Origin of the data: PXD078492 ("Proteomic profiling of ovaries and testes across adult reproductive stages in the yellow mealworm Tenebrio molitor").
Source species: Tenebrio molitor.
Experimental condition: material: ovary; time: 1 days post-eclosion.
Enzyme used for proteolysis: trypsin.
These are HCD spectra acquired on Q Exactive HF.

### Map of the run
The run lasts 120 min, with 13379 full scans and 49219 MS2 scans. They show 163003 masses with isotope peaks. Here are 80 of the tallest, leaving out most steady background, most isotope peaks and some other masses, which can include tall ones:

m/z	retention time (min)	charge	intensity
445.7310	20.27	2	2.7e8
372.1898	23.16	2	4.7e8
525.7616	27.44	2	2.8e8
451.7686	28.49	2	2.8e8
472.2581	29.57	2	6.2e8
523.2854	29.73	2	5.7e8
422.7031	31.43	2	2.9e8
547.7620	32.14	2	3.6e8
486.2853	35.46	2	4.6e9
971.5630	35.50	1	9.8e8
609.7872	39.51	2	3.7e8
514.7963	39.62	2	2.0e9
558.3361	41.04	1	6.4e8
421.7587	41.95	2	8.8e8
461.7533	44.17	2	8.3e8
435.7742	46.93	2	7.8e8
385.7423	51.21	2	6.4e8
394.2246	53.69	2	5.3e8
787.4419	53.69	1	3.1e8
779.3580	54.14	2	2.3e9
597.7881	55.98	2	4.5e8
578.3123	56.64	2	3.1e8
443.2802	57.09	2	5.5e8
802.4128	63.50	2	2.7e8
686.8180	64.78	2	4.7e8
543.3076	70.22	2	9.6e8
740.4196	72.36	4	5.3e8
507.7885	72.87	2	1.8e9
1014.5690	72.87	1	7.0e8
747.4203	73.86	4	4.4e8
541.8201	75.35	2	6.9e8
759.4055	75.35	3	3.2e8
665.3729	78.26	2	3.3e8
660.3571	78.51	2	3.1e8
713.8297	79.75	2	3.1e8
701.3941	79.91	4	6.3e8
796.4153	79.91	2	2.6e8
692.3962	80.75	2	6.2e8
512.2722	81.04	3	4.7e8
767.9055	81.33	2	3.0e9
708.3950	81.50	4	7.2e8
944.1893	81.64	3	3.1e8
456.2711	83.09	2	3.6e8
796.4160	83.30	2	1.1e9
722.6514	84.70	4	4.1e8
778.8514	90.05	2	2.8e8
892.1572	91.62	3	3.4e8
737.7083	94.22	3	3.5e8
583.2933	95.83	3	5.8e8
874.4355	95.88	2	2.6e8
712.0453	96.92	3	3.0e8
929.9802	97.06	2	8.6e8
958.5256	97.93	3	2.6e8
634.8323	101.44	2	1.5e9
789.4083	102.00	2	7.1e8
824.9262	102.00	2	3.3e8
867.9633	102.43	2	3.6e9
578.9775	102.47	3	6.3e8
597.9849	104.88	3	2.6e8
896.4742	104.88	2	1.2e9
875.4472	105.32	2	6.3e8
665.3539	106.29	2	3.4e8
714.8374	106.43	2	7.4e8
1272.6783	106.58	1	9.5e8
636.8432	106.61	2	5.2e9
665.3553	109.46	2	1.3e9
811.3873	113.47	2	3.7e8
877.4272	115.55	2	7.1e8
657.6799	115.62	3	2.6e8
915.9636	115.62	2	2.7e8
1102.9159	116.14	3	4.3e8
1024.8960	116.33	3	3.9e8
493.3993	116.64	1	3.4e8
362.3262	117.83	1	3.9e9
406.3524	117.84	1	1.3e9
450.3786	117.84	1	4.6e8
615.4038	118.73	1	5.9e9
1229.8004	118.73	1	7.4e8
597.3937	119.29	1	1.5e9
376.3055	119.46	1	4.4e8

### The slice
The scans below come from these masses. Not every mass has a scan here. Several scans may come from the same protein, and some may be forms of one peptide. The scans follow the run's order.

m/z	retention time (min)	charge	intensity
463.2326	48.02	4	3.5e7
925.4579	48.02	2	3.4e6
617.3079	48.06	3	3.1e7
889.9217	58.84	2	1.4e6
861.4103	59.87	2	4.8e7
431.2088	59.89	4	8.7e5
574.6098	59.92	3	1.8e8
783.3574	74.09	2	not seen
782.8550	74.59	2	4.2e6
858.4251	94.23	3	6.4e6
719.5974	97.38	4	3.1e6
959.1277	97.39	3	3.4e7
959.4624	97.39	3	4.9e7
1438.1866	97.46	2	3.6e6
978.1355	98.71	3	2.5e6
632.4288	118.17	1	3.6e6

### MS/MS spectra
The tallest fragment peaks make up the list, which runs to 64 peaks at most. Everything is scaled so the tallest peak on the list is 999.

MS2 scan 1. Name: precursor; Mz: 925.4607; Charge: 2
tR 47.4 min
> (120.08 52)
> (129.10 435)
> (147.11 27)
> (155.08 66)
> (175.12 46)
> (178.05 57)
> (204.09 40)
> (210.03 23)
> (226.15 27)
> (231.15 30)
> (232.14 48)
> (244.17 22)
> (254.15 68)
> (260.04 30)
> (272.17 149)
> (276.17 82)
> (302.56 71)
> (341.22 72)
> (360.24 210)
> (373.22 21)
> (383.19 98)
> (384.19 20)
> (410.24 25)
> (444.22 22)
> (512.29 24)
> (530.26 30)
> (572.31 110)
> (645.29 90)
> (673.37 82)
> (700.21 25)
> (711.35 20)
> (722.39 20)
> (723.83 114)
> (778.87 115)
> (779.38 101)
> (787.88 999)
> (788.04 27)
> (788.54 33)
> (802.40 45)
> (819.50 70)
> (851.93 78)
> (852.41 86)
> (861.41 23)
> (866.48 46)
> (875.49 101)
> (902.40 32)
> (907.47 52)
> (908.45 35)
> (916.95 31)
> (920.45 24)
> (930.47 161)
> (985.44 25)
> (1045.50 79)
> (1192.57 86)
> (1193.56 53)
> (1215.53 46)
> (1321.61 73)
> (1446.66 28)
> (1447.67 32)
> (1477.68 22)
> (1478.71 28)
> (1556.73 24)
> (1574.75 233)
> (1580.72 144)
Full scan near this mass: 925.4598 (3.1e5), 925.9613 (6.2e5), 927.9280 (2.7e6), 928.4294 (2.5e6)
Candidates:
- FKPGVEFDQETPDGRK, 99%
From: Fatty acid-binding protein, muscle (GEV33_010106, A0A8J6HDJ3)
Assigned peaks: 147.11 y1 +K, 360.24 y3 +GR, 572.31 y5 +PD, 673.37 y6 +T, 802.40 y7 +E, 930.47 y8 +Q, 1045.50 y9 +D, 1192.57 y10 +F, 1321.61 y11 +E, 1477.68 y13 +GV, 1574.75 y14 +P, 787.88 y14²⁺, 851.93 y15²⁺ +K, 276.17 b2 +FK, 373.22 b3 +P, 920.45 b8, 852.41 b15²⁺, 129.10 y1-H2O, 1556.73 y14-H2O, 778.87 y14-H2O²⁺, 512.29 b5-NH3, 916.95 precursor-NH3²⁺, 155.08 internal PG, 226.15 internal KP, 254.15 internal PGV, 383.19 internal PGVE, 120.08 F immonium

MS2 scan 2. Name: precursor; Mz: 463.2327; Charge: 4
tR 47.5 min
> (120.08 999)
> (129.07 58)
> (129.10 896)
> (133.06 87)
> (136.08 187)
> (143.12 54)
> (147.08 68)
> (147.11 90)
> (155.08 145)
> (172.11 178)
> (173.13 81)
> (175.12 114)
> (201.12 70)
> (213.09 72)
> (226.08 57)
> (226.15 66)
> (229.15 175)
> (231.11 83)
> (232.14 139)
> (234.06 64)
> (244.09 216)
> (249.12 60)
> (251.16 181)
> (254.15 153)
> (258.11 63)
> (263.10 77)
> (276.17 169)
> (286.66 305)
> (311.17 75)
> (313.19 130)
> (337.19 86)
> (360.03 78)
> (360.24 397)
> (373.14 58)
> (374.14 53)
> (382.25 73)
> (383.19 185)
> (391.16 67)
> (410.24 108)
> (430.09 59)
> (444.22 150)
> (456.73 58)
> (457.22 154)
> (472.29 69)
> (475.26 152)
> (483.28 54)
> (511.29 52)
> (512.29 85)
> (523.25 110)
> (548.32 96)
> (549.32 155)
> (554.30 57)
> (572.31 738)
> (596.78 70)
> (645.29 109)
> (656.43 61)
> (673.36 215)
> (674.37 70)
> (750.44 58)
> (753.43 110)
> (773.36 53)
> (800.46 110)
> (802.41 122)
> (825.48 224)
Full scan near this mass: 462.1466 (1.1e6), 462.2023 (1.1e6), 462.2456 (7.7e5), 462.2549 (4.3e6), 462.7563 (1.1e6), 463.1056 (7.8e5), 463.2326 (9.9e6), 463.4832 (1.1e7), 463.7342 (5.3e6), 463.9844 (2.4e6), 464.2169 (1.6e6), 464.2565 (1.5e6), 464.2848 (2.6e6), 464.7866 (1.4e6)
Same neutral mass as scan 1, at another charge and at about the same time. Recurring here: that scan's b2, y1, y3, y5, y6 and y7.
Candidates:
- FKPGVEFDQETPDGRK, 99%
From: Fatty acid-binding protein, muscle (GEV33_010106, A0A8J6HDJ3)
Assigned peaks: 147.11 y1 +K, 360.24 y3 +GR, 475.26 y4 +D, 572.31 y5 +P, 286.66 y5²⁺, 673.36 y6 +T, 337.19 y6²⁺, 802.41 y7 +E, 523.25 y9²⁺ +DQ, 596.78 y10²⁺ +F, 276.17 b2 +FK, 129.10 y1-H2O, 172.11 y3-NH3²⁺, 554.30 y5-H2O, 456.73 y8-H2O²⁺, 457.22 y8-NH3²⁺, 512.29 b5-NH3, 155.08 internal PG, 213.09 internal PD, 226.15 internal KP, 244.09 internal DQ, 254.15 internal PGV, 258.11 internal QE, 263.10 internal FD, 373.14 internal DQE, 382.25 internal KPGV, 383.19 internal PGVE, 391.16 internal FDQ, 645.29 internal PGVEFD, 120.08 F immonium

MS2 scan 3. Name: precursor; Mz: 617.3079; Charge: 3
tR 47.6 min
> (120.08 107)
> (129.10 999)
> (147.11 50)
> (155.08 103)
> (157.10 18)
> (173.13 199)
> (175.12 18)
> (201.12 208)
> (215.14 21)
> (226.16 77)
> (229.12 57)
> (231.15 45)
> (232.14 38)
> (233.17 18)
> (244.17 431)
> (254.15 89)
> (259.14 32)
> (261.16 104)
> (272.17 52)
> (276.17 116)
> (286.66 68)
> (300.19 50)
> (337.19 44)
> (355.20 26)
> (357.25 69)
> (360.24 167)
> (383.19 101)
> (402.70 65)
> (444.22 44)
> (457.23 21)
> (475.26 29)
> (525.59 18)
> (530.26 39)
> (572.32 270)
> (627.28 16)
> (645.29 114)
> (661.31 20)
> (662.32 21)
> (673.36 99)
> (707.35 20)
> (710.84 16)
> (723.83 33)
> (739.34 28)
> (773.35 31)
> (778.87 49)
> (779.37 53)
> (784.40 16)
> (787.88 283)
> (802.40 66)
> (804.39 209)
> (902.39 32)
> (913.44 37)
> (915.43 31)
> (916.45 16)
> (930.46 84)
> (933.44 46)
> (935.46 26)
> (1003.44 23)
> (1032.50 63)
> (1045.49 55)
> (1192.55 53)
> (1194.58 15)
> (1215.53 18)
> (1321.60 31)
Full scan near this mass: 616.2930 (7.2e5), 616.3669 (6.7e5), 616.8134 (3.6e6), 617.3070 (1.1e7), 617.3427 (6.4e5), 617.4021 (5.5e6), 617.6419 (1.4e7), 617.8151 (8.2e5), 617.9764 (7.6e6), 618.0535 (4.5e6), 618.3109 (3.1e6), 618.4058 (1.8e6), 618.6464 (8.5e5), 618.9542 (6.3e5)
Same neutral mass as scan 2, at another charge and at about the same time. Shared peaks include scan 2's y1, y3, y4, y5, y5²⁺, y6, y6²⁺ and y7.
Candidates:
- FKPGVEFDQETPDGRK, 99%
From: Fatty acid-binding protein, muscle (GEV33_010106, A0A8J6HDJ3)
Assigned peaks: 147.11 y1 +K, 360.24 y3 +GR, 475.26 y4 +D, 572.32 y5 +P, 286.66 y5²⁺, 673.36 y6 +T, 337.19 y6²⁺, 802.40 y7 +E, 930.46 y8 +Q, 1045.49 y9 +D, 1192.55 y10 +F, 1321.60 y11 +E, 710.84 y12²⁺ +V, 739.34 y13²⁺ +G, 787.88 y14²⁺ +P, 276.17 b2 +FK, 129.10 y1-H2O, 784.40 y7-H2O, 913.44 y8-NH3, 778.87 y14-H2O²⁺, 779.37 y14-NH3²⁺, 259.14 b2-NH3, 254.15 internal PGV, 383.19 internal PGVE, 530.26 internal PGVEF, 645.29 internal PGVEFD, 120.08 F immonium

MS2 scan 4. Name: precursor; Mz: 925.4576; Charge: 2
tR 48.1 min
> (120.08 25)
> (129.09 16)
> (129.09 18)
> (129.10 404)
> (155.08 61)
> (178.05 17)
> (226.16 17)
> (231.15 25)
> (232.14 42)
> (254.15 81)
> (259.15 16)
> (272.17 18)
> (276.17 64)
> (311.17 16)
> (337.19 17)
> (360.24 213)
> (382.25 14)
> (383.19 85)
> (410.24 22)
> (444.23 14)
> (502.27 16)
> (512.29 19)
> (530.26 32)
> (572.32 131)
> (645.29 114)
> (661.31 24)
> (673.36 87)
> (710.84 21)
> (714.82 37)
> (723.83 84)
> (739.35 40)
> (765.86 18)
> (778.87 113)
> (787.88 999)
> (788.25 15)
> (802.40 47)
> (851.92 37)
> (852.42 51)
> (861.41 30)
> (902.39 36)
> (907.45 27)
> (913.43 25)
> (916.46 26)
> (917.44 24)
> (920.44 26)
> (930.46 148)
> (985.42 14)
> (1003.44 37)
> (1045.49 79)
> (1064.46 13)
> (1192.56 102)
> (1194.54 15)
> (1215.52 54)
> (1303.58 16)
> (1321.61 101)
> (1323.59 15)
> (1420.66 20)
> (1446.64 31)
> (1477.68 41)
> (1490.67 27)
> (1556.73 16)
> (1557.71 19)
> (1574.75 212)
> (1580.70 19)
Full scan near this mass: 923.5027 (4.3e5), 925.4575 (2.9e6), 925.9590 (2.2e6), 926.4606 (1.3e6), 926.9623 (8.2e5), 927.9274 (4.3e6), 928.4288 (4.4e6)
Same neutral mass as scan 2, in a different charge state. Shared peaks include that scan's b2, y3, y5, y6 and y7.
Candidates:
- FKPGVEFDQETPDGRK, 99%
From: Fatty acid-binding protein, muscle (GEV33_010106, A0A8J6HDJ3)
Assigned peaks: 360.24 y3 +GRK, 572.32 y5 +PD, 673.36 y6 +T, 802.40 y7 +E, 930.46 y8 +Q, 1045.49 y9 +D, 1192.56 y10 +F, 1321.61 y11 +E, 661.31 y11²⁺, 1420.66 y12 +V, 710.84 y12²⁺, 1477.68 y13 +G, 739.35 y13²⁺, 1574.75 y14 +P, 787.88 y14²⁺, 851.92 y15²⁺ +K, 276.17 b2 +FK, 920.44 b8, 1490.67 b13, 129.10 y1-H2O, 913.43 y8-NH3, 1556.73 y14-H2O, 1557.71 y14-NH3, 778.87 y14-H2O²⁺, 259.15 b2-NH3, 512.29 b5-NH3, 916.46 precursor-H2O²⁺, 155.08 internal PG, 226.16 internal KP, 254.15 internal PGV, 382.25 internal KPGV, 383.19 internal PGVE, 530.26 internal PGVEF, 645.29 internal PGVEFD, 120.08 F immonium, 852.42 y15²⁺ M+1

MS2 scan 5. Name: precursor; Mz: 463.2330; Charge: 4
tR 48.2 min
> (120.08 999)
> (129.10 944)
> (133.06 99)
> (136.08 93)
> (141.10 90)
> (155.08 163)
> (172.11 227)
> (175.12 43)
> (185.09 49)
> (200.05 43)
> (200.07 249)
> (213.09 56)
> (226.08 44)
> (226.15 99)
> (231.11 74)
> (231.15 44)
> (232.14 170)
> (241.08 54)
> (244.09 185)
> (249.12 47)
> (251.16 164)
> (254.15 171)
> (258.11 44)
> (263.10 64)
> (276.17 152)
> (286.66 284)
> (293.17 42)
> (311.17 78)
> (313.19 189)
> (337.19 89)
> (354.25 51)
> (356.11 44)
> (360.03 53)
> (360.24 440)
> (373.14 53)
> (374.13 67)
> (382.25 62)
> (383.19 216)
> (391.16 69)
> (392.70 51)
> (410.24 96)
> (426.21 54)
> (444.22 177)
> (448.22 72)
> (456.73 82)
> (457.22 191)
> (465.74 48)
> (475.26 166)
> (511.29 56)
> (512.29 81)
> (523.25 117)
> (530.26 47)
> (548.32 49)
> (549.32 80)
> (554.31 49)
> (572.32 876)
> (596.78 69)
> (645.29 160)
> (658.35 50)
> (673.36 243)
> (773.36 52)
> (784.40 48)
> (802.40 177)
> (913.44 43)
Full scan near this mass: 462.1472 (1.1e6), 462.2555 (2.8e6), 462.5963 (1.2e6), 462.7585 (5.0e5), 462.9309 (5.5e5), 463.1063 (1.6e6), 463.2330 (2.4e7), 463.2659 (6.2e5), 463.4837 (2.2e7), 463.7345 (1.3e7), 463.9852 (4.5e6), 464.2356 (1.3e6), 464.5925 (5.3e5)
The same neutral mass as scan 3, at another charge. Shared peaks include scan 3's b2, y3, y4, y5, y5²⁺, y6, y6²⁺ and y7.
Candidates:
- FKPGVEFDQETPDGRK, 99%
From: Fatty acid-binding protein, muscle (GEV33_010106, A0A8J6HDJ3)
Assigned peaks: 360.24 y3 +GRK, 475.26 y4 +D, 572.32 y5 +P, 286.66 y5²⁺, 673.36 y6 +T, 337.19 y6²⁺, 802.40 y7 +E, 465.74 y8²⁺ +Q, 523.25 y9²⁺ +D, 596.78 y10²⁺ +F, 276.17 b2 +FK, 658.35 b6, 129.10 y1-H2O, 172.11 y3-NH3²⁺, 554.31 y5-H2O, 784.40 y7-H2O, 392.70 y7-H2O²⁺, 913.44 y8-NH3, 456.73 y8-H2O²⁺, 457.22 y8-NH3²⁺, 512.29 b5-NH3, 155.08 internal PG, 185.09 internal PD-CO, 213.09 internal PD, 226.15 internal KP, 244.09 internal DQ, 254.15 internal PGV, 258.11 internal QE, 263.10 internal FD, 373.14 internal DQE, 382.25 internal KPGV, 383.19 internal PGVE, 391.16 internal FDQ, 426.21 internal PDGR, 530.26 internal PGVEF, 645.29 internal PGVEFD, 120.08 F immonium

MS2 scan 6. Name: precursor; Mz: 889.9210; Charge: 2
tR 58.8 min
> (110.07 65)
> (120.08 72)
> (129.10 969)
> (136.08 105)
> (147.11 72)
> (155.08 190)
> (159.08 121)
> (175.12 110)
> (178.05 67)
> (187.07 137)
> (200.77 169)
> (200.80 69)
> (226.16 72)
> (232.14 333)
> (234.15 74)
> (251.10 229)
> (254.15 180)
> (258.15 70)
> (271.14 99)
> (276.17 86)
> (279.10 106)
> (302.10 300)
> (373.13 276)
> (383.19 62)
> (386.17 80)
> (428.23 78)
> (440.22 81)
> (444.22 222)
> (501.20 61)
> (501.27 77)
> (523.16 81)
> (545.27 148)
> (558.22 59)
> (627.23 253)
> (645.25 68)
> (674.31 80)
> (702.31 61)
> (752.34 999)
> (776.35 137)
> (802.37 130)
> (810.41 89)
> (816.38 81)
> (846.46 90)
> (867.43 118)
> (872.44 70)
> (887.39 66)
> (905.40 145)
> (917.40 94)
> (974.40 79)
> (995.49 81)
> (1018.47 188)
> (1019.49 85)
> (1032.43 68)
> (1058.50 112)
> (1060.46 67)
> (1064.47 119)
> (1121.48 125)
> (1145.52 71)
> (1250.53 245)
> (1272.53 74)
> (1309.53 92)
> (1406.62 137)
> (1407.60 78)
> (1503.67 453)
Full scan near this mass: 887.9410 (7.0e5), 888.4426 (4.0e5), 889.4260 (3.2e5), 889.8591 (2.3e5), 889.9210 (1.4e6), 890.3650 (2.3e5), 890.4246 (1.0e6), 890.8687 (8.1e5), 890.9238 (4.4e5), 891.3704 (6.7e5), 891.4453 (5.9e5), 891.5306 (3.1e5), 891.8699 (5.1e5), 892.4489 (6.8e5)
Relative to scan 4, the neutral mass is about 71.07 Da lighter. Recurring here: scan 4's b2. Moved by the same mass, divided by the ion's charge: scan 4's y11 to 1250.53 (y10 here), y13 to 1406.62 (y12 here), y14 to 1503.67 (y13 here), y14²⁺ to 752.34 (y13²⁺ here), y15²⁺ to 816.38 (y14²⁺ here).
Candidates:
- FKPGVE[Carbamidomethyl]FDQETPDGR, 55%
- FKPGVEFD[Carbamidomethyl]QETPDGR, 20%
The site of the modification is ambiguous.
From: Fatty acid-binding protein, muscle (GEV33_010106, A0A8J6HDJ3), if the peptide is right
Assigned peaks, taking the likeliest candidate: 175.12 y1 +R, 232.14 y2 +G, 444.22 y4 +PD, 545.27 y5 +T, 674.31 y6 +E, 802.37 y7 +Q, 917.40 y8 +D, 1064.47 y9 +F, 1250.53 y10 +E[Carbamidomethyl], 1406.62 y12 +GV, 1503.67 y13 +P, 752.34 y13²⁺, 816.38 y14²⁺ +K, 276.17 b2 +FK, 254.15 internal PGV, 373.13 internal DQE, 702.31 internal PGVE[Carbamidomethyl]FD, 120.08 F immonium

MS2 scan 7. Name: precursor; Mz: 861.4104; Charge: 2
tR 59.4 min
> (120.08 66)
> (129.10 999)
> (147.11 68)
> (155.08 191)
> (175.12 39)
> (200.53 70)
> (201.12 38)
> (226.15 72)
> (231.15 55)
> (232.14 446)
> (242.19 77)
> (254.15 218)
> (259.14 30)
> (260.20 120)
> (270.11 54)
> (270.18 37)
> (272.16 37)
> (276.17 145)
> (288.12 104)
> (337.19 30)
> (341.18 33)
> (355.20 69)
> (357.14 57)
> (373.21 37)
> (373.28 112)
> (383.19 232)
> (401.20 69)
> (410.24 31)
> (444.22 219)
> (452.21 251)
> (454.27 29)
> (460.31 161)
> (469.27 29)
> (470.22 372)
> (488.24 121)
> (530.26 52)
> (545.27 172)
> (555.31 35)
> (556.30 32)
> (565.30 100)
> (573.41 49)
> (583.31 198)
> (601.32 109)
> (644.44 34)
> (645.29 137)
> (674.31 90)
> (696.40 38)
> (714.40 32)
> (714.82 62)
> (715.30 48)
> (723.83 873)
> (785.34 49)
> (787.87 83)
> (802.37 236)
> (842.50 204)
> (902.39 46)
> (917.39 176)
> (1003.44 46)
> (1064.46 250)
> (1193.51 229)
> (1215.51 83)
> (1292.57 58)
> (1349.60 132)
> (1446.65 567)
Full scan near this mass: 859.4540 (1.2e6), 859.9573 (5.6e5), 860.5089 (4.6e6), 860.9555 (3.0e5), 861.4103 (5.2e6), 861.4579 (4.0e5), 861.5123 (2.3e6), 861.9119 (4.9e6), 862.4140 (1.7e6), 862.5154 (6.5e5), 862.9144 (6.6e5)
Against scan 4, the neutral mass is about 128.09 Da lighter. The peaks in common include scan 4's b2. Shifted by that mass: that scan's y3 to 232.14 (y2 here), y5 to 444.22 (y4 here), y6 to 545.27 (y5 here), y7 to 674.31 (y6 here), y8 to 802.37 (y7 here).
Candidates:
- FKPGVEFDQETPDGR, 99%
From: Fatty acid-binding protein, muscle (GEV33_010106, A0A8J6HDJ3)
Assigned peaks: 175.12 y1 +R, 232.14 y2 +G, 444.22 y4 +PD, 545.27 y5 +T, 674.31 y6 +E, 802.37 y7 +Q, 917.39 y8 +D, 1064.46 y9 +F, 1193.51 y10 +E, 1292.57 y11 +V, 1349.60 y12 +G, 1446.65 y13 +P, 723.83 y13²⁺, 787.87 y14²⁺ +K, 276.17 b2 +FK, 785.34 y7-NH3, 714.82 y13-H2O²⁺, 259.14 b2-NH3, 452.21 b8-NH3²⁺, 155.08 internal PG, 226.15 internal KP, 254.15 internal PGV, 270.11 internal PDG, 383.19 internal PGVE, 530.26 internal PGVEF, 645.29 internal PGVEFD, 120.08 F immonium

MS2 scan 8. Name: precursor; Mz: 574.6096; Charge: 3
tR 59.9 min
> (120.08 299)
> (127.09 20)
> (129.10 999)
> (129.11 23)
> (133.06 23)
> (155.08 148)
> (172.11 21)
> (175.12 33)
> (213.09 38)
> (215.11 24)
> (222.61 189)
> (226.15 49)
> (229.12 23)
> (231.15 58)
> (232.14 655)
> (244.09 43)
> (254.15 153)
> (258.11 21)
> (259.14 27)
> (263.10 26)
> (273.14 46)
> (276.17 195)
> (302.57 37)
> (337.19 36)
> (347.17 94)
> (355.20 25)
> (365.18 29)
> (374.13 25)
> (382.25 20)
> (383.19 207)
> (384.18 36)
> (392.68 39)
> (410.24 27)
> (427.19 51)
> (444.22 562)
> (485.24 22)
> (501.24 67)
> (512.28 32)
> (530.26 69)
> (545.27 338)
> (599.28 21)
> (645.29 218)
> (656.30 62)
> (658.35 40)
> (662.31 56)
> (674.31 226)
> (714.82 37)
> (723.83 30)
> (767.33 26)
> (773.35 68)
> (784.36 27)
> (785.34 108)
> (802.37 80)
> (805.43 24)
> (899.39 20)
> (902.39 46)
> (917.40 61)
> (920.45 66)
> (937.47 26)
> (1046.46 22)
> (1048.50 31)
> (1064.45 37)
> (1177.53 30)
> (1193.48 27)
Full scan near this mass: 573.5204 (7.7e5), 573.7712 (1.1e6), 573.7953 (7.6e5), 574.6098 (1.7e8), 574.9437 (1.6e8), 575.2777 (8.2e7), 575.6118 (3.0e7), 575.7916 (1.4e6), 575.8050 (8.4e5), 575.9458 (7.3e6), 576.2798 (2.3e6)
The same neutral mass as scan 7, at another charge. The peaks in common include scan 7's y2, y4, y5, y6, y7, y8, y9 and y13²⁺.
Candidates:
- FKPGVEFDQETPDGR, 98%
From: Fatty acid-binding protein, muscle (GEV33_010106, A0A8J6HDJ3)
Assigned peaks: 175.12 y1 +R, 232.14 y2 +G, 347.17 y3 +D, 444.22 y4 +P, 222.61 y4²⁺, 545.27 y5 +T, 273.14 y5²⁺, 674.31 y6 +E, 802.37 y7 +Q, 917.40 y8 +D, 1064.45 y9 +F, 723.83 y13²⁺, 276.17 b2 +FK, 658.35 b6, 805.43 b7 +F, 920.45 b8 +D, 215.11 y2-NH3, 427.19 y4-NH3, 656.30 y6-H2O, 784.36 y7-H2O, 785.34 y7-NH3, 392.68 y7-H2O²⁺, 899.39 y8-H2O, 1046.46 y9-H2O, 714.82 y13-H2O²⁺, 259.14 b2-NH3, 512.28 b5-NH3, 127.09 internal PG-CO, 155.08 internal PG, 213.09 internal PD, 226.15 internal KP, 229.12 internal VE, 244.09 internal DQ, 254.15 internal PGV, 258.11 internal QE, 263.10 internal FD, 382.25 internal KPGV, 383.19 internal PGVE, 530.26 internal PGVEF, 645.29 internal PGVEFD, 120.08 F immonium

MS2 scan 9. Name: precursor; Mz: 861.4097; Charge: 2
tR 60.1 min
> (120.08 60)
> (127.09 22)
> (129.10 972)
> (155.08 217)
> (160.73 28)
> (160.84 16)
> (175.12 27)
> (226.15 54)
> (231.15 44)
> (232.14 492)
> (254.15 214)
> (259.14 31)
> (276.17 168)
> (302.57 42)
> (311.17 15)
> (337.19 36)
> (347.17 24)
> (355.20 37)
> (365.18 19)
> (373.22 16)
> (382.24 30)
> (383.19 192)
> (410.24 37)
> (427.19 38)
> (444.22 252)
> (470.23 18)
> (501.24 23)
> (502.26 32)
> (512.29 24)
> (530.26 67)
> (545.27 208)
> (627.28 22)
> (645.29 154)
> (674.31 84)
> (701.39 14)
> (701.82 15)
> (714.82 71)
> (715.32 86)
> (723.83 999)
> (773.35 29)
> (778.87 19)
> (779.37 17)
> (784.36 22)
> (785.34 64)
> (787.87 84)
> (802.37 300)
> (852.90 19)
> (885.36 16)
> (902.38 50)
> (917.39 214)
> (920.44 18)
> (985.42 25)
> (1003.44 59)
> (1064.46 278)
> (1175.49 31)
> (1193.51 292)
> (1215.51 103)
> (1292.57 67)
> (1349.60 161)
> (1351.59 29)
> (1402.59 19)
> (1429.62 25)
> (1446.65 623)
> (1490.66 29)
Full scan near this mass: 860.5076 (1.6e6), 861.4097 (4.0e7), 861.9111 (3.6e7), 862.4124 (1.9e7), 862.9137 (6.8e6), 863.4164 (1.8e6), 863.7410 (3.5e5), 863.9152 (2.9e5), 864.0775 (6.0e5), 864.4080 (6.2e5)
Same precursor as scan 7. Recurring here: scan 7's y8, y9, y10, y11, y12, y13, y13²⁺ and y14²⁺.
Candidates:
- FKPGVEFDQETPDGR, 99%
From: Fatty acid-binding protein, muscle (GEV33_010106, A0A8J6HDJ3)
Assigned peaks: 175.12 y1 +R, 232.14 y2 +G, 347.17 y3 +D, 444.22 y4 +P, 545.27 y5 +T, 674.31 y6 +E, 802.37 y7 +Q, 917.39 y8 +D, 1064.46 y9 +F, 1193.51 y10 +E, 1292.57 y11 +V, 1349.60 y12 +G, 1446.65 y13 +P, 723.83 y13²⁺, 787.87 y14²⁺ +K, 276.17 b2 +FK, 373.22 b3 +P, 427.19 y4-NH3, 784.36 y7-H2O, 785.34 y7-NH3, 1175.49 y10-H2O, 1429.62 y13-NH3, 714.82 y13-H2O²⁺, 715.32 y13-NH3²⁺, 778.87 y14-H2O²⁺, 779.37 y14-NH3²⁺, 259.14 b2-NH3, 512.29 b5-NH3, 852.90 precursor-NH3²⁺, 127.09 internal PG-CO, 155.08 internal PG, 226.15 internal KP, 254.15 internal PGV, 382.24 internal KPGV, 383.19 internal PGVE, 530.26 internal PGVEF, 645.29 internal PGVEFD, 120.08 F immonium

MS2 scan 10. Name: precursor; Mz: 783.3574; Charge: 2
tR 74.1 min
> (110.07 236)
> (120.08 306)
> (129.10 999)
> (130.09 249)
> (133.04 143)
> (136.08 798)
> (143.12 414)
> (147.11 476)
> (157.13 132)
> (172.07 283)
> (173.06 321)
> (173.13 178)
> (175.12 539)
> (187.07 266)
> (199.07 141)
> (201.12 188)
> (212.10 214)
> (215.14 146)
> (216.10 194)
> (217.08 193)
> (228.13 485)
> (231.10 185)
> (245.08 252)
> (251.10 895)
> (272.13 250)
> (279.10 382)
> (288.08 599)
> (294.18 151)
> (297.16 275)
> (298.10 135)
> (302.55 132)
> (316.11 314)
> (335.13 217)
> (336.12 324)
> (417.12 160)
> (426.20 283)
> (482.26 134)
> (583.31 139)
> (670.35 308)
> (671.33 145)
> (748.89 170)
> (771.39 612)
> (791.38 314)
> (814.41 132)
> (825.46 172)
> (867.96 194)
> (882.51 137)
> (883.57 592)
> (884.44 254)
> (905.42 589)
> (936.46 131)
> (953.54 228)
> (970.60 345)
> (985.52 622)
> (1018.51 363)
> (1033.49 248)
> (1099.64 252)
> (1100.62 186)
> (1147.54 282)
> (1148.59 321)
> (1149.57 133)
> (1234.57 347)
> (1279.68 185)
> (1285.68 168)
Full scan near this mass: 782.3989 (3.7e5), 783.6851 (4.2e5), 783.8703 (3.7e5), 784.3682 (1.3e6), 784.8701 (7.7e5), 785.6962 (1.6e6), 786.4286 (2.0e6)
Candidates:
- DGDEYTLTSTSTFK at M+1, 99%
From: Fatty acid-binding protein, muscle (GEV33_010106, A0A8J6HDJ3)
Assigned peaks: 147.11 y1 +K, 294.18 y2 +F, 482.26 y4 +ST, 583.31 y5 +T, 670.35 y6 +S, 771.39 y7 +T, 985.52 y9 +TL, 1148.59 y10 +Y, 173.06 b2 +DG, 288.08 b3 +D, 417.12 b4 +E, 129.10 y1-H2O, 130.09 y1-NH3, 120.08 F immonium, 136.08 Y immonium

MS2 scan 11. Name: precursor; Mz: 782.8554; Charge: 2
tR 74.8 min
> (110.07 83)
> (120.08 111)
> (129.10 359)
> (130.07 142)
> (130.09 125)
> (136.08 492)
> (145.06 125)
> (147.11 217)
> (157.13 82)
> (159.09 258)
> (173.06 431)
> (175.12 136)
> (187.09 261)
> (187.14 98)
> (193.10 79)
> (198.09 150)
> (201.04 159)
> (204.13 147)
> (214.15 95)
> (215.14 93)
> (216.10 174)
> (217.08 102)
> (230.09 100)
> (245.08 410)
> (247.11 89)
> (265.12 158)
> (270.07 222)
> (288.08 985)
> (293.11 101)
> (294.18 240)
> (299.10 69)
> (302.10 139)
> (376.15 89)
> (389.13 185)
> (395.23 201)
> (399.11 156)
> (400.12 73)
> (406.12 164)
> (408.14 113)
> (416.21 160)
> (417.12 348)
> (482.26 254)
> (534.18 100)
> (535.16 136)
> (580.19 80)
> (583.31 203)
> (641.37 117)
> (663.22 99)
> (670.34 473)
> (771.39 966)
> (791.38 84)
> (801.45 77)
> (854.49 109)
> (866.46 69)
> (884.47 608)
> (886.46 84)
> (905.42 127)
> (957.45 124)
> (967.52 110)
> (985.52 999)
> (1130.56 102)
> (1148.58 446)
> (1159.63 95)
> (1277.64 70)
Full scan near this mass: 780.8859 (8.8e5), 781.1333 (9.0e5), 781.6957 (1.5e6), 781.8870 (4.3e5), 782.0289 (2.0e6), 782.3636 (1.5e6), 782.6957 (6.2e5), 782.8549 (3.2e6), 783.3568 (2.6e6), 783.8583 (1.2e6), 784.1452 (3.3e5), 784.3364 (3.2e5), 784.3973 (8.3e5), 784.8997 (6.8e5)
Candidates:
- DGDEYTLTSTSTFK, 99%
From: Fatty acid-binding protein, muscle (GEV33_010106, A0A8J6HDJ3)
Assigned peaks: 147.11 y1 +K, 294.18 y2 +F, 395.23 y3 +T, 482.26 y4 +S, 583.31 y5 +T, 670.34 y6 +S, 771.39 y7 +T, 884.47 y8 +L, 985.52 y9 +T, 1148.58 y10 +Y, 1277.64 y11 +E, 173.06 b2 +DG, 288.08 b3 +D, 417.12 b4 +E, 580.19 b5 +Y, 129.10 y1-H2O, 130.09 y1-NH3, 866.46 y8-H2O, 270.07 b3-H2O, 399.11 b4-H2O, 663.22 b6-H2O, 145.06 a2, 389.13 a4, 187.14 internal TL-CO, 215.14 internal TL, 217.08 internal DE-CO, 245.08 internal DE, 247.11 internal YT-H2O, 265.12 internal YT, 293.11 internal EY, 302.10 internal GDE, 408.14 internal DEY, 120.08 F immonium, 136.08 Y immonium

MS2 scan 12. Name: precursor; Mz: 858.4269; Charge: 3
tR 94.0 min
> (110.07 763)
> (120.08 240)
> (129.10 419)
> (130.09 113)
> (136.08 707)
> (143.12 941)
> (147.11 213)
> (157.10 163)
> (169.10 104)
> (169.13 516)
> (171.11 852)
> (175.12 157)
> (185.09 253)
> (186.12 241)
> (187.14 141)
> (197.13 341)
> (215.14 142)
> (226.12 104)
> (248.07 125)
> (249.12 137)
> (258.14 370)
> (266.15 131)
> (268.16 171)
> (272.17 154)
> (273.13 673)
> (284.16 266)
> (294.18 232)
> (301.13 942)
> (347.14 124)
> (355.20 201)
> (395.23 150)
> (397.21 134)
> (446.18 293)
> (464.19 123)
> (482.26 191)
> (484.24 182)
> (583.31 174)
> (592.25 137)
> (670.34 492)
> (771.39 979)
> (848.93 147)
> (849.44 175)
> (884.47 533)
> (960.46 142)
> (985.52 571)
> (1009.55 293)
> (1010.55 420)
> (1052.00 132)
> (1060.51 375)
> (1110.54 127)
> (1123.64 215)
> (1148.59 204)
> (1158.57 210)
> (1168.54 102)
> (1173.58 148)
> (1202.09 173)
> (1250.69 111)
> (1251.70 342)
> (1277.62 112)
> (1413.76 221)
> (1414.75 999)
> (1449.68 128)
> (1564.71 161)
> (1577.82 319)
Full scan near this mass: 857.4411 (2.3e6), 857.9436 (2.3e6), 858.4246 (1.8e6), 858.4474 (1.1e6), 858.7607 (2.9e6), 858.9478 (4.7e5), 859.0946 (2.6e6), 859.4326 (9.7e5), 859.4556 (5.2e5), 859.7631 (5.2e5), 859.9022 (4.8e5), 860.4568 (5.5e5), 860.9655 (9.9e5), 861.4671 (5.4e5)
Relative to scan 11, the neutral mass is about 1008.56 Da heavier. The peaks in common include that scan's y4, y5, y6, y7, y8, y9, y10 and y11.
Candidates:
- AVSPVAELNKDGDEYTLTSTSTFK, 99%
From: Fatty acid-binding protein, muscle (GEV33_010106, A0A8J6HDJ3)
Assigned peaks: 147.11 y1 +K, 294.18 y2 +F, 395.23 y3 +T, 482.26 y4 +S, 583.31 y5 +T, 670.34 y6 +S, 771.39 y7 +T, 884.47 y8 +L, 985.52 y9 +T, 1148.59 y10 +Y, 1277.62 y11 +E, 1449.68 y13 +GD, 1564.71 y14 +D, 960.46 y17²⁺ +LNK, 1060.51 y19²⁺ +AE, 1158.57 y21²⁺ +PV, 1202.09 y22²⁺ +S, 171.11 b2 +AV, 258.14 b3 +S, 355.20 b4 +P, 129.10 y1-H2O, 130.09 y1-NH3, 1052.00 y19-NH3²⁺, 143.12 a2, 157.10 internal SP-CO, 169.13 internal PV-CO, 185.09 internal SP, 187.14 internal TL-CO, 197.13 internal PV, 215.14 internal TL, 249.12 internal TF, 266.15 internal VSP-H2O, 268.16 internal PVA, 284.16 internal VSP, 397.21 internal PVAE, 120.08 F immonium, 136.08 Y immonium

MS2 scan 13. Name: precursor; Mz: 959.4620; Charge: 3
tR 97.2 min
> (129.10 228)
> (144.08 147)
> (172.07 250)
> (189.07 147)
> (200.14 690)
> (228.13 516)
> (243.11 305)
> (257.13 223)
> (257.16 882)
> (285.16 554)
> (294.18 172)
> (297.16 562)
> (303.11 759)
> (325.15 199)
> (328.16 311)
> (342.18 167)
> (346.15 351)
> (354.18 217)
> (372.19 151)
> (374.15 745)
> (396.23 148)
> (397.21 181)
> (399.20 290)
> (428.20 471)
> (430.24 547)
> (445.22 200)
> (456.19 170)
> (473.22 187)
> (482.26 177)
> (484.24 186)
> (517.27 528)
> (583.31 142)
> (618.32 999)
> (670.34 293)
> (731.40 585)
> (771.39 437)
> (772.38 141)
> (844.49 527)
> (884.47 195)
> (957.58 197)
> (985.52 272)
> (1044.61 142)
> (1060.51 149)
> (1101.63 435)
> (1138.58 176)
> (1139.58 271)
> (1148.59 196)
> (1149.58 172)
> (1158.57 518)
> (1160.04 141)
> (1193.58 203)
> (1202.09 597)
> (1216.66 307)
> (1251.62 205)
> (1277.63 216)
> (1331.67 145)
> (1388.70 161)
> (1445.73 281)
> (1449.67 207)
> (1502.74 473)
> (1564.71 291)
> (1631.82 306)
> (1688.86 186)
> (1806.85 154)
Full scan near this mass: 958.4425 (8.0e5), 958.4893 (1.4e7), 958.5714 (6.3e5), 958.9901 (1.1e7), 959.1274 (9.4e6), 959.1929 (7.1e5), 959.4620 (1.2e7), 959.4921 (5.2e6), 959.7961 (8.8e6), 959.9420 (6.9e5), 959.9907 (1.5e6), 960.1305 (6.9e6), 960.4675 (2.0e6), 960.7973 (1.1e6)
Candidates:
- MGNAVSPVAELNKDGDEYTLTSTSTFK at M+1, 99%
From: Fatty acid-binding protein, muscle (GEV33_010106, A0A8J6HDJ3)
Assigned peaks: 294.18 y2 +FK, 482.26 y4 +ST, 583.31 y5 +T, 670.34 y6 +S, 771.39 y7 +T, 884.47 y8 +L, 985.52 y9 +T, 1148.59 y10 +Y, 1277.63 y11 +E, 1449.67 y13 +GD, 1564.71 y14 +D, 1806.85 y16 +NK, 1060.51 y19²⁺ +AEL, 1158.57 y21²⁺ +PV, 1202.09 y22²⁺ +S, 1251.62 y23²⁺ +V, 189.07 b2 +MG, 303.11 b3 +N, 374.15 b4 +A, 473.22 b5 +V, 129.10 y1-H2O, 1149.58 y21-H2O²⁺, 1193.58 y22-NH3²⁺, 456.19 b5-NH3, 346.15 a4, 445.22 a5, 243.11 internal GNA, 285.16 internal NAV, 342.18 internal GNAV, 372.19 internal NAVS, 397.21 internal PVAE

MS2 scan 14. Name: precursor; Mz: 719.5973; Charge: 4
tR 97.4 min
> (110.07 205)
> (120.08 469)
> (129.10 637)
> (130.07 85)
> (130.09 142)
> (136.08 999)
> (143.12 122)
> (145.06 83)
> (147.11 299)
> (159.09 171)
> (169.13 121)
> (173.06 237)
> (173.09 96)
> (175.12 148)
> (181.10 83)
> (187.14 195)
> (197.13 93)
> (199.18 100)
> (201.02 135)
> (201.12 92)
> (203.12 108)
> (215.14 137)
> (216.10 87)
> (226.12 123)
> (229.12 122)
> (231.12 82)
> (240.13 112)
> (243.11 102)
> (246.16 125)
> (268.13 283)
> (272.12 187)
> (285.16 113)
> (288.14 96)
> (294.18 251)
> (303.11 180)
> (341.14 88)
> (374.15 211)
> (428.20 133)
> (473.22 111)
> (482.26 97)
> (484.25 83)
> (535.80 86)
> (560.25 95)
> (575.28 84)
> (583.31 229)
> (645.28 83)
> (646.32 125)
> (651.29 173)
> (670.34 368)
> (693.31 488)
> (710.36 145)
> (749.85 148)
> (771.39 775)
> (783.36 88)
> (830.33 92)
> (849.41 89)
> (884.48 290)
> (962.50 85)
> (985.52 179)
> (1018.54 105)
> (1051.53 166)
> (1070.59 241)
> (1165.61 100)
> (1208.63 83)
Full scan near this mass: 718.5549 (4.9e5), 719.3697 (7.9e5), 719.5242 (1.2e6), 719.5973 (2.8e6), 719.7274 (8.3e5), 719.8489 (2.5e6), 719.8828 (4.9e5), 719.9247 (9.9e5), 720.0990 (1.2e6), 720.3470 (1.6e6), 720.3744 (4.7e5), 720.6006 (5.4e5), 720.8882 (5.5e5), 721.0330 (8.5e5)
Relative to scan 12, the neutral mass is about 302.10 Da heavier. The peaks in common include scan 12's y1, y2, y4, y5, y6, y7, y8 and y9. Shifted by that mass: that scan's b2 to 473.22 (b5 here), b3 to 560.25 (b6 here).
Candidates:
- MGNAVSPVAELNKDGDEYTLTSTSTFK, 90%
From: Fatty acid-binding protein, muscle (GEV33_010106, A0A8J6HDJ3)
Assigned peaks: 147.11 y1 +K, 294.18 y2 +F, 482.26 y4 +ST, 583.31 y5 +T, 670.34 y6 +S, 771.39 y7 +T, 884.48 y8 +L, 985.52 y9 +T, 303.11 b3 +MGN, 374.15 b4 +A, 473.22 b5 +V, 560.25 b6 +S, 129.10 y1-H2O, 130.09 y1-NH3, 1051.53 b11-H2O, 145.06 internal DG-CO, 169.13 internal PV-CO, 173.06 internal DG, 187.14 internal TL-CO, 197.13 internal PV, 215.14 internal TL, 243.11 internal GNA, 285.16 internal NAV, 120.08 F immonium, 136.08 Y immonium

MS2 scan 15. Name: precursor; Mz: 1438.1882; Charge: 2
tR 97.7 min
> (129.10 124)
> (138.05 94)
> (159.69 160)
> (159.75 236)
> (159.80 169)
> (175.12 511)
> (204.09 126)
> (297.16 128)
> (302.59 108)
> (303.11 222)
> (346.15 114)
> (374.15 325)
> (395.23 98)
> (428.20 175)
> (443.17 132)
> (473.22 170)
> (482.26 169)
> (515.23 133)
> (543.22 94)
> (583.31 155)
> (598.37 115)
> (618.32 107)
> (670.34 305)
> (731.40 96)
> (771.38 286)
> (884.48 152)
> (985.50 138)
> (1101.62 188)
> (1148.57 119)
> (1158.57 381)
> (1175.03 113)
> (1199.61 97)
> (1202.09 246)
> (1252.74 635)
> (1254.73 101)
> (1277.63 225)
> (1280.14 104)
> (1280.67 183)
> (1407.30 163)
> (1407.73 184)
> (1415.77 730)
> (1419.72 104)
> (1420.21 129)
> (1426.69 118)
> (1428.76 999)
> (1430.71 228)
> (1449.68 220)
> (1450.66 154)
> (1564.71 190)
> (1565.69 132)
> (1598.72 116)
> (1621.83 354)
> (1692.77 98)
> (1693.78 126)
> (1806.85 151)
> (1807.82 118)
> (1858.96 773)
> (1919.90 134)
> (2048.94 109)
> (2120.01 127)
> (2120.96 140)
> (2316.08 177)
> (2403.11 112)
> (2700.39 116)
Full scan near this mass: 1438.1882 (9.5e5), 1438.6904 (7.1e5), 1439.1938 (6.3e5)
The same neutral mass as scan 14, in a different charge state and at about the same time. Recurring here: that scan's b4, b5, y4, y5, y6, y7, y8 and y9.
Candidates:
- MGNAVSPVAELNKDGDEYTLTSTSTFK, 99%
From: Fatty acid-binding protein, muscle (GEV33_010106, A0A8J6HDJ3)
Assigned peaks: 395.23 y3 +TFK, 482.26 y4 +S, 583.31 y5 +T, 670.34 y6 +S, 771.38 y7 +T, 884.48 y8 +L, 985.50 y9 +T, 1148.57 y10 +Y, 1277.63 y11 +E, 1449.68 y13 +GD, 1564.71 y14 +D, 1692.77 y15 +K, 1806.85 y16 +N, 1919.90 y17 +L, 2048.94 y18 +E, 2120.01 y19 +A, 1158.57 y21²⁺ +PV, 2403.11 y22 +S, 1202.09 y22²⁺, 303.11 b3 +MGN, 374.15 b4 +A, 473.22 b5 +V, 1426.69 b14, 1598.72 b16 +GD, 129.10 y1-H2O, 543.22 b6-NH3, 346.15 a4, 1693.78 y15 M+1

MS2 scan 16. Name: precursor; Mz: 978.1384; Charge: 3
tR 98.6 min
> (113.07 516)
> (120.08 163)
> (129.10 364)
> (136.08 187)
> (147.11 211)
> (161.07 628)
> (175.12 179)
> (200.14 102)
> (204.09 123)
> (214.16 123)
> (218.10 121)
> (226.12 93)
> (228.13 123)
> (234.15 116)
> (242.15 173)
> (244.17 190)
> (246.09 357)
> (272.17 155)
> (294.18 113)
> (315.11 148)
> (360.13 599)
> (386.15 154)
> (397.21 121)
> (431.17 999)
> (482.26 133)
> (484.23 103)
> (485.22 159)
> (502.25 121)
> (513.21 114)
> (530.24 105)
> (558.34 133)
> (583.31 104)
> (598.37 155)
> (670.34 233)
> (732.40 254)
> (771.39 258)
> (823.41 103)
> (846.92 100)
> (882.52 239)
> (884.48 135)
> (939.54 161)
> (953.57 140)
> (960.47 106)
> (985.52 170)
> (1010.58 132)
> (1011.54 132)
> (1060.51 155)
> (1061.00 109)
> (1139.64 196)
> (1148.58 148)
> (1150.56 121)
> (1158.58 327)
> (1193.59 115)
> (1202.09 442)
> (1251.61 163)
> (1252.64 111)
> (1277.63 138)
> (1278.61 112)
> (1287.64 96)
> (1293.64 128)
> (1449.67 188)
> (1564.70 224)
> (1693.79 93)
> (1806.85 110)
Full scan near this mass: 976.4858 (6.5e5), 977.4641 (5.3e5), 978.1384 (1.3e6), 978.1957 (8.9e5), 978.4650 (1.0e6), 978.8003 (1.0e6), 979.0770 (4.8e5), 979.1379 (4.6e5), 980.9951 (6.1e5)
Relative to scan 15, the neutral mass is about 57.03 Da heavier. The peaks in common include that scan's y9, y10, y11, y13, y14, y16, y21²⁺ and y22²⁺. Shifted by that mass: scan 15's b3 to 360.13, b4 to 431.17, b5 to 530.24.
Candidates:
- [Carbamidomethyl]-MGNAVSPVAELNKDGDEYTLTSTSTFK, 70%
From: Fatty acid-binding protein, muscle (GEV33_010106, A0A8J6HDJ3), if the peptide is right
Assigned peaks: 147.11 y1 +K, 294.18 y2 +F, 482.26 y4 +ST, 583.31 y5 +T, 670.34 y6 +S, 771.39 y7 +T, 884.48 y8 +L, 985.52 y9 +T, 1148.58 y10 +Y, 1277.63 y11 +E, 1449.67 y13 +GD, 1564.70 y14 +D, 846.92 y15²⁺ +K, 1806.85 y16 +N, 960.47 y17²⁺ +L, 1060.51 y19²⁺ +AE, 1158.58 y21²⁺ +PV, 1202.09 y22²⁺ +S, 1251.61 y23²⁺ +V, 246.09 b2 +[Carbamidomethyl]-MG, 360.13 b3 +N, 431.17 b4 +A, 530.24 b5 +V, 129.10 y1-H2O, 1193.59 y22-NH3²⁺, 1278.61 y24-NH3²⁺, 513.21 b5-NH3, 161.07 a1, 218.10 a2, 502.25 a5, 200.14 internal LN-CO, 228.13 internal LN, 397.21 internal PVAE, 120.08 F immonium, 136.08 Y immonium

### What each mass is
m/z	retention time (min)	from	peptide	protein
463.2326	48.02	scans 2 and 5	FKPGVEFDQETPDGRK	Fatty acid-binding protein, muscle (A0A8J6HDJ3)
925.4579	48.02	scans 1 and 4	FKPGVEFDQETPDGRK	Fatty acid-binding protein, muscle (A0A8J6HDJ3)
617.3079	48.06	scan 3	FKPGVEFDQETPDGRK	Fatty acid-binding protein, muscle (A0A8J6HDJ3)
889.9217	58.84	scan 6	FKPGVE[Carbamidomethyl]FDQETPDGR (uncertain)	Fatty acid-binding protein, muscle (A0A8J6HDJ3), if the peptide is right
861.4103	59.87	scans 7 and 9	FKPGVEFDQETPDGR	Fatty acid-binding protein, muscle (A0A8J6HDJ3)
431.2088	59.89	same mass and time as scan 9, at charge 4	FKPGVEFDQETPDGR	Fatty acid-binding protein, muscle (A0A8J6HDJ3)
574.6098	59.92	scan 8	FKPGVEFDQETPDGR	Fatty acid-binding protein, muscle (A0A8J6HDJ3)
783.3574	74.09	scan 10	DGDEYTLTSTSTFK at M+1	Fatty acid-binding protein, muscle (A0A8J6HDJ3)
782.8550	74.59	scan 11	DGDEYTLTSTSTFK	Fatty acid-binding protein, muscle (A0A8J6HDJ3)
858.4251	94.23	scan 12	AVSPVAELNKDGDEYTLTSTSTFK	Fatty acid-binding protein, muscle (A0A8J6HDJ3)
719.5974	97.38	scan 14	MGNAVSPVAELNKDGDEYTLTSTSTFK	Fatty acid-binding protein, muscle (A0A8J6HDJ3)
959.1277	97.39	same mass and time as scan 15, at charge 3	MGNAVSPVAELNKDGDEYTLTSTSTFK	Fatty acid-binding protein, muscle (A0A8J6HDJ3)
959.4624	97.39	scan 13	MGNAVSPVAELNKDGDEYTLTSTSTFK at M+1	Fatty acid-binding protein, muscle (A0A8J6HDJ3)
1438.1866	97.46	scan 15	MGNAVSPVAELNKDGDEYTLTSTSTFK	Fatty acid-binding protein, muscle (A0A8J6HDJ3)
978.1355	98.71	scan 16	[Carbamidomethyl]-MGNAVSPVAELNKDGDEYTLTSTSTFK (uncertain)	Fatty acid-binding protein, muscle (A0A8J6HDJ3), if the peptide is right
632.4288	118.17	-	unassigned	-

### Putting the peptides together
- Scans 1, 2, 3, 4, 5, 7, 8, 9, 10, 11, 12, 13, 14 and 15: 5 peptides of Fatty acid-binding protein, muscle (GEV33_010106, A0A8J6HDJ3). These scans cover residues 35-61 and 67-82 of its 137 residues. Scans 6 and 16 may belong here too.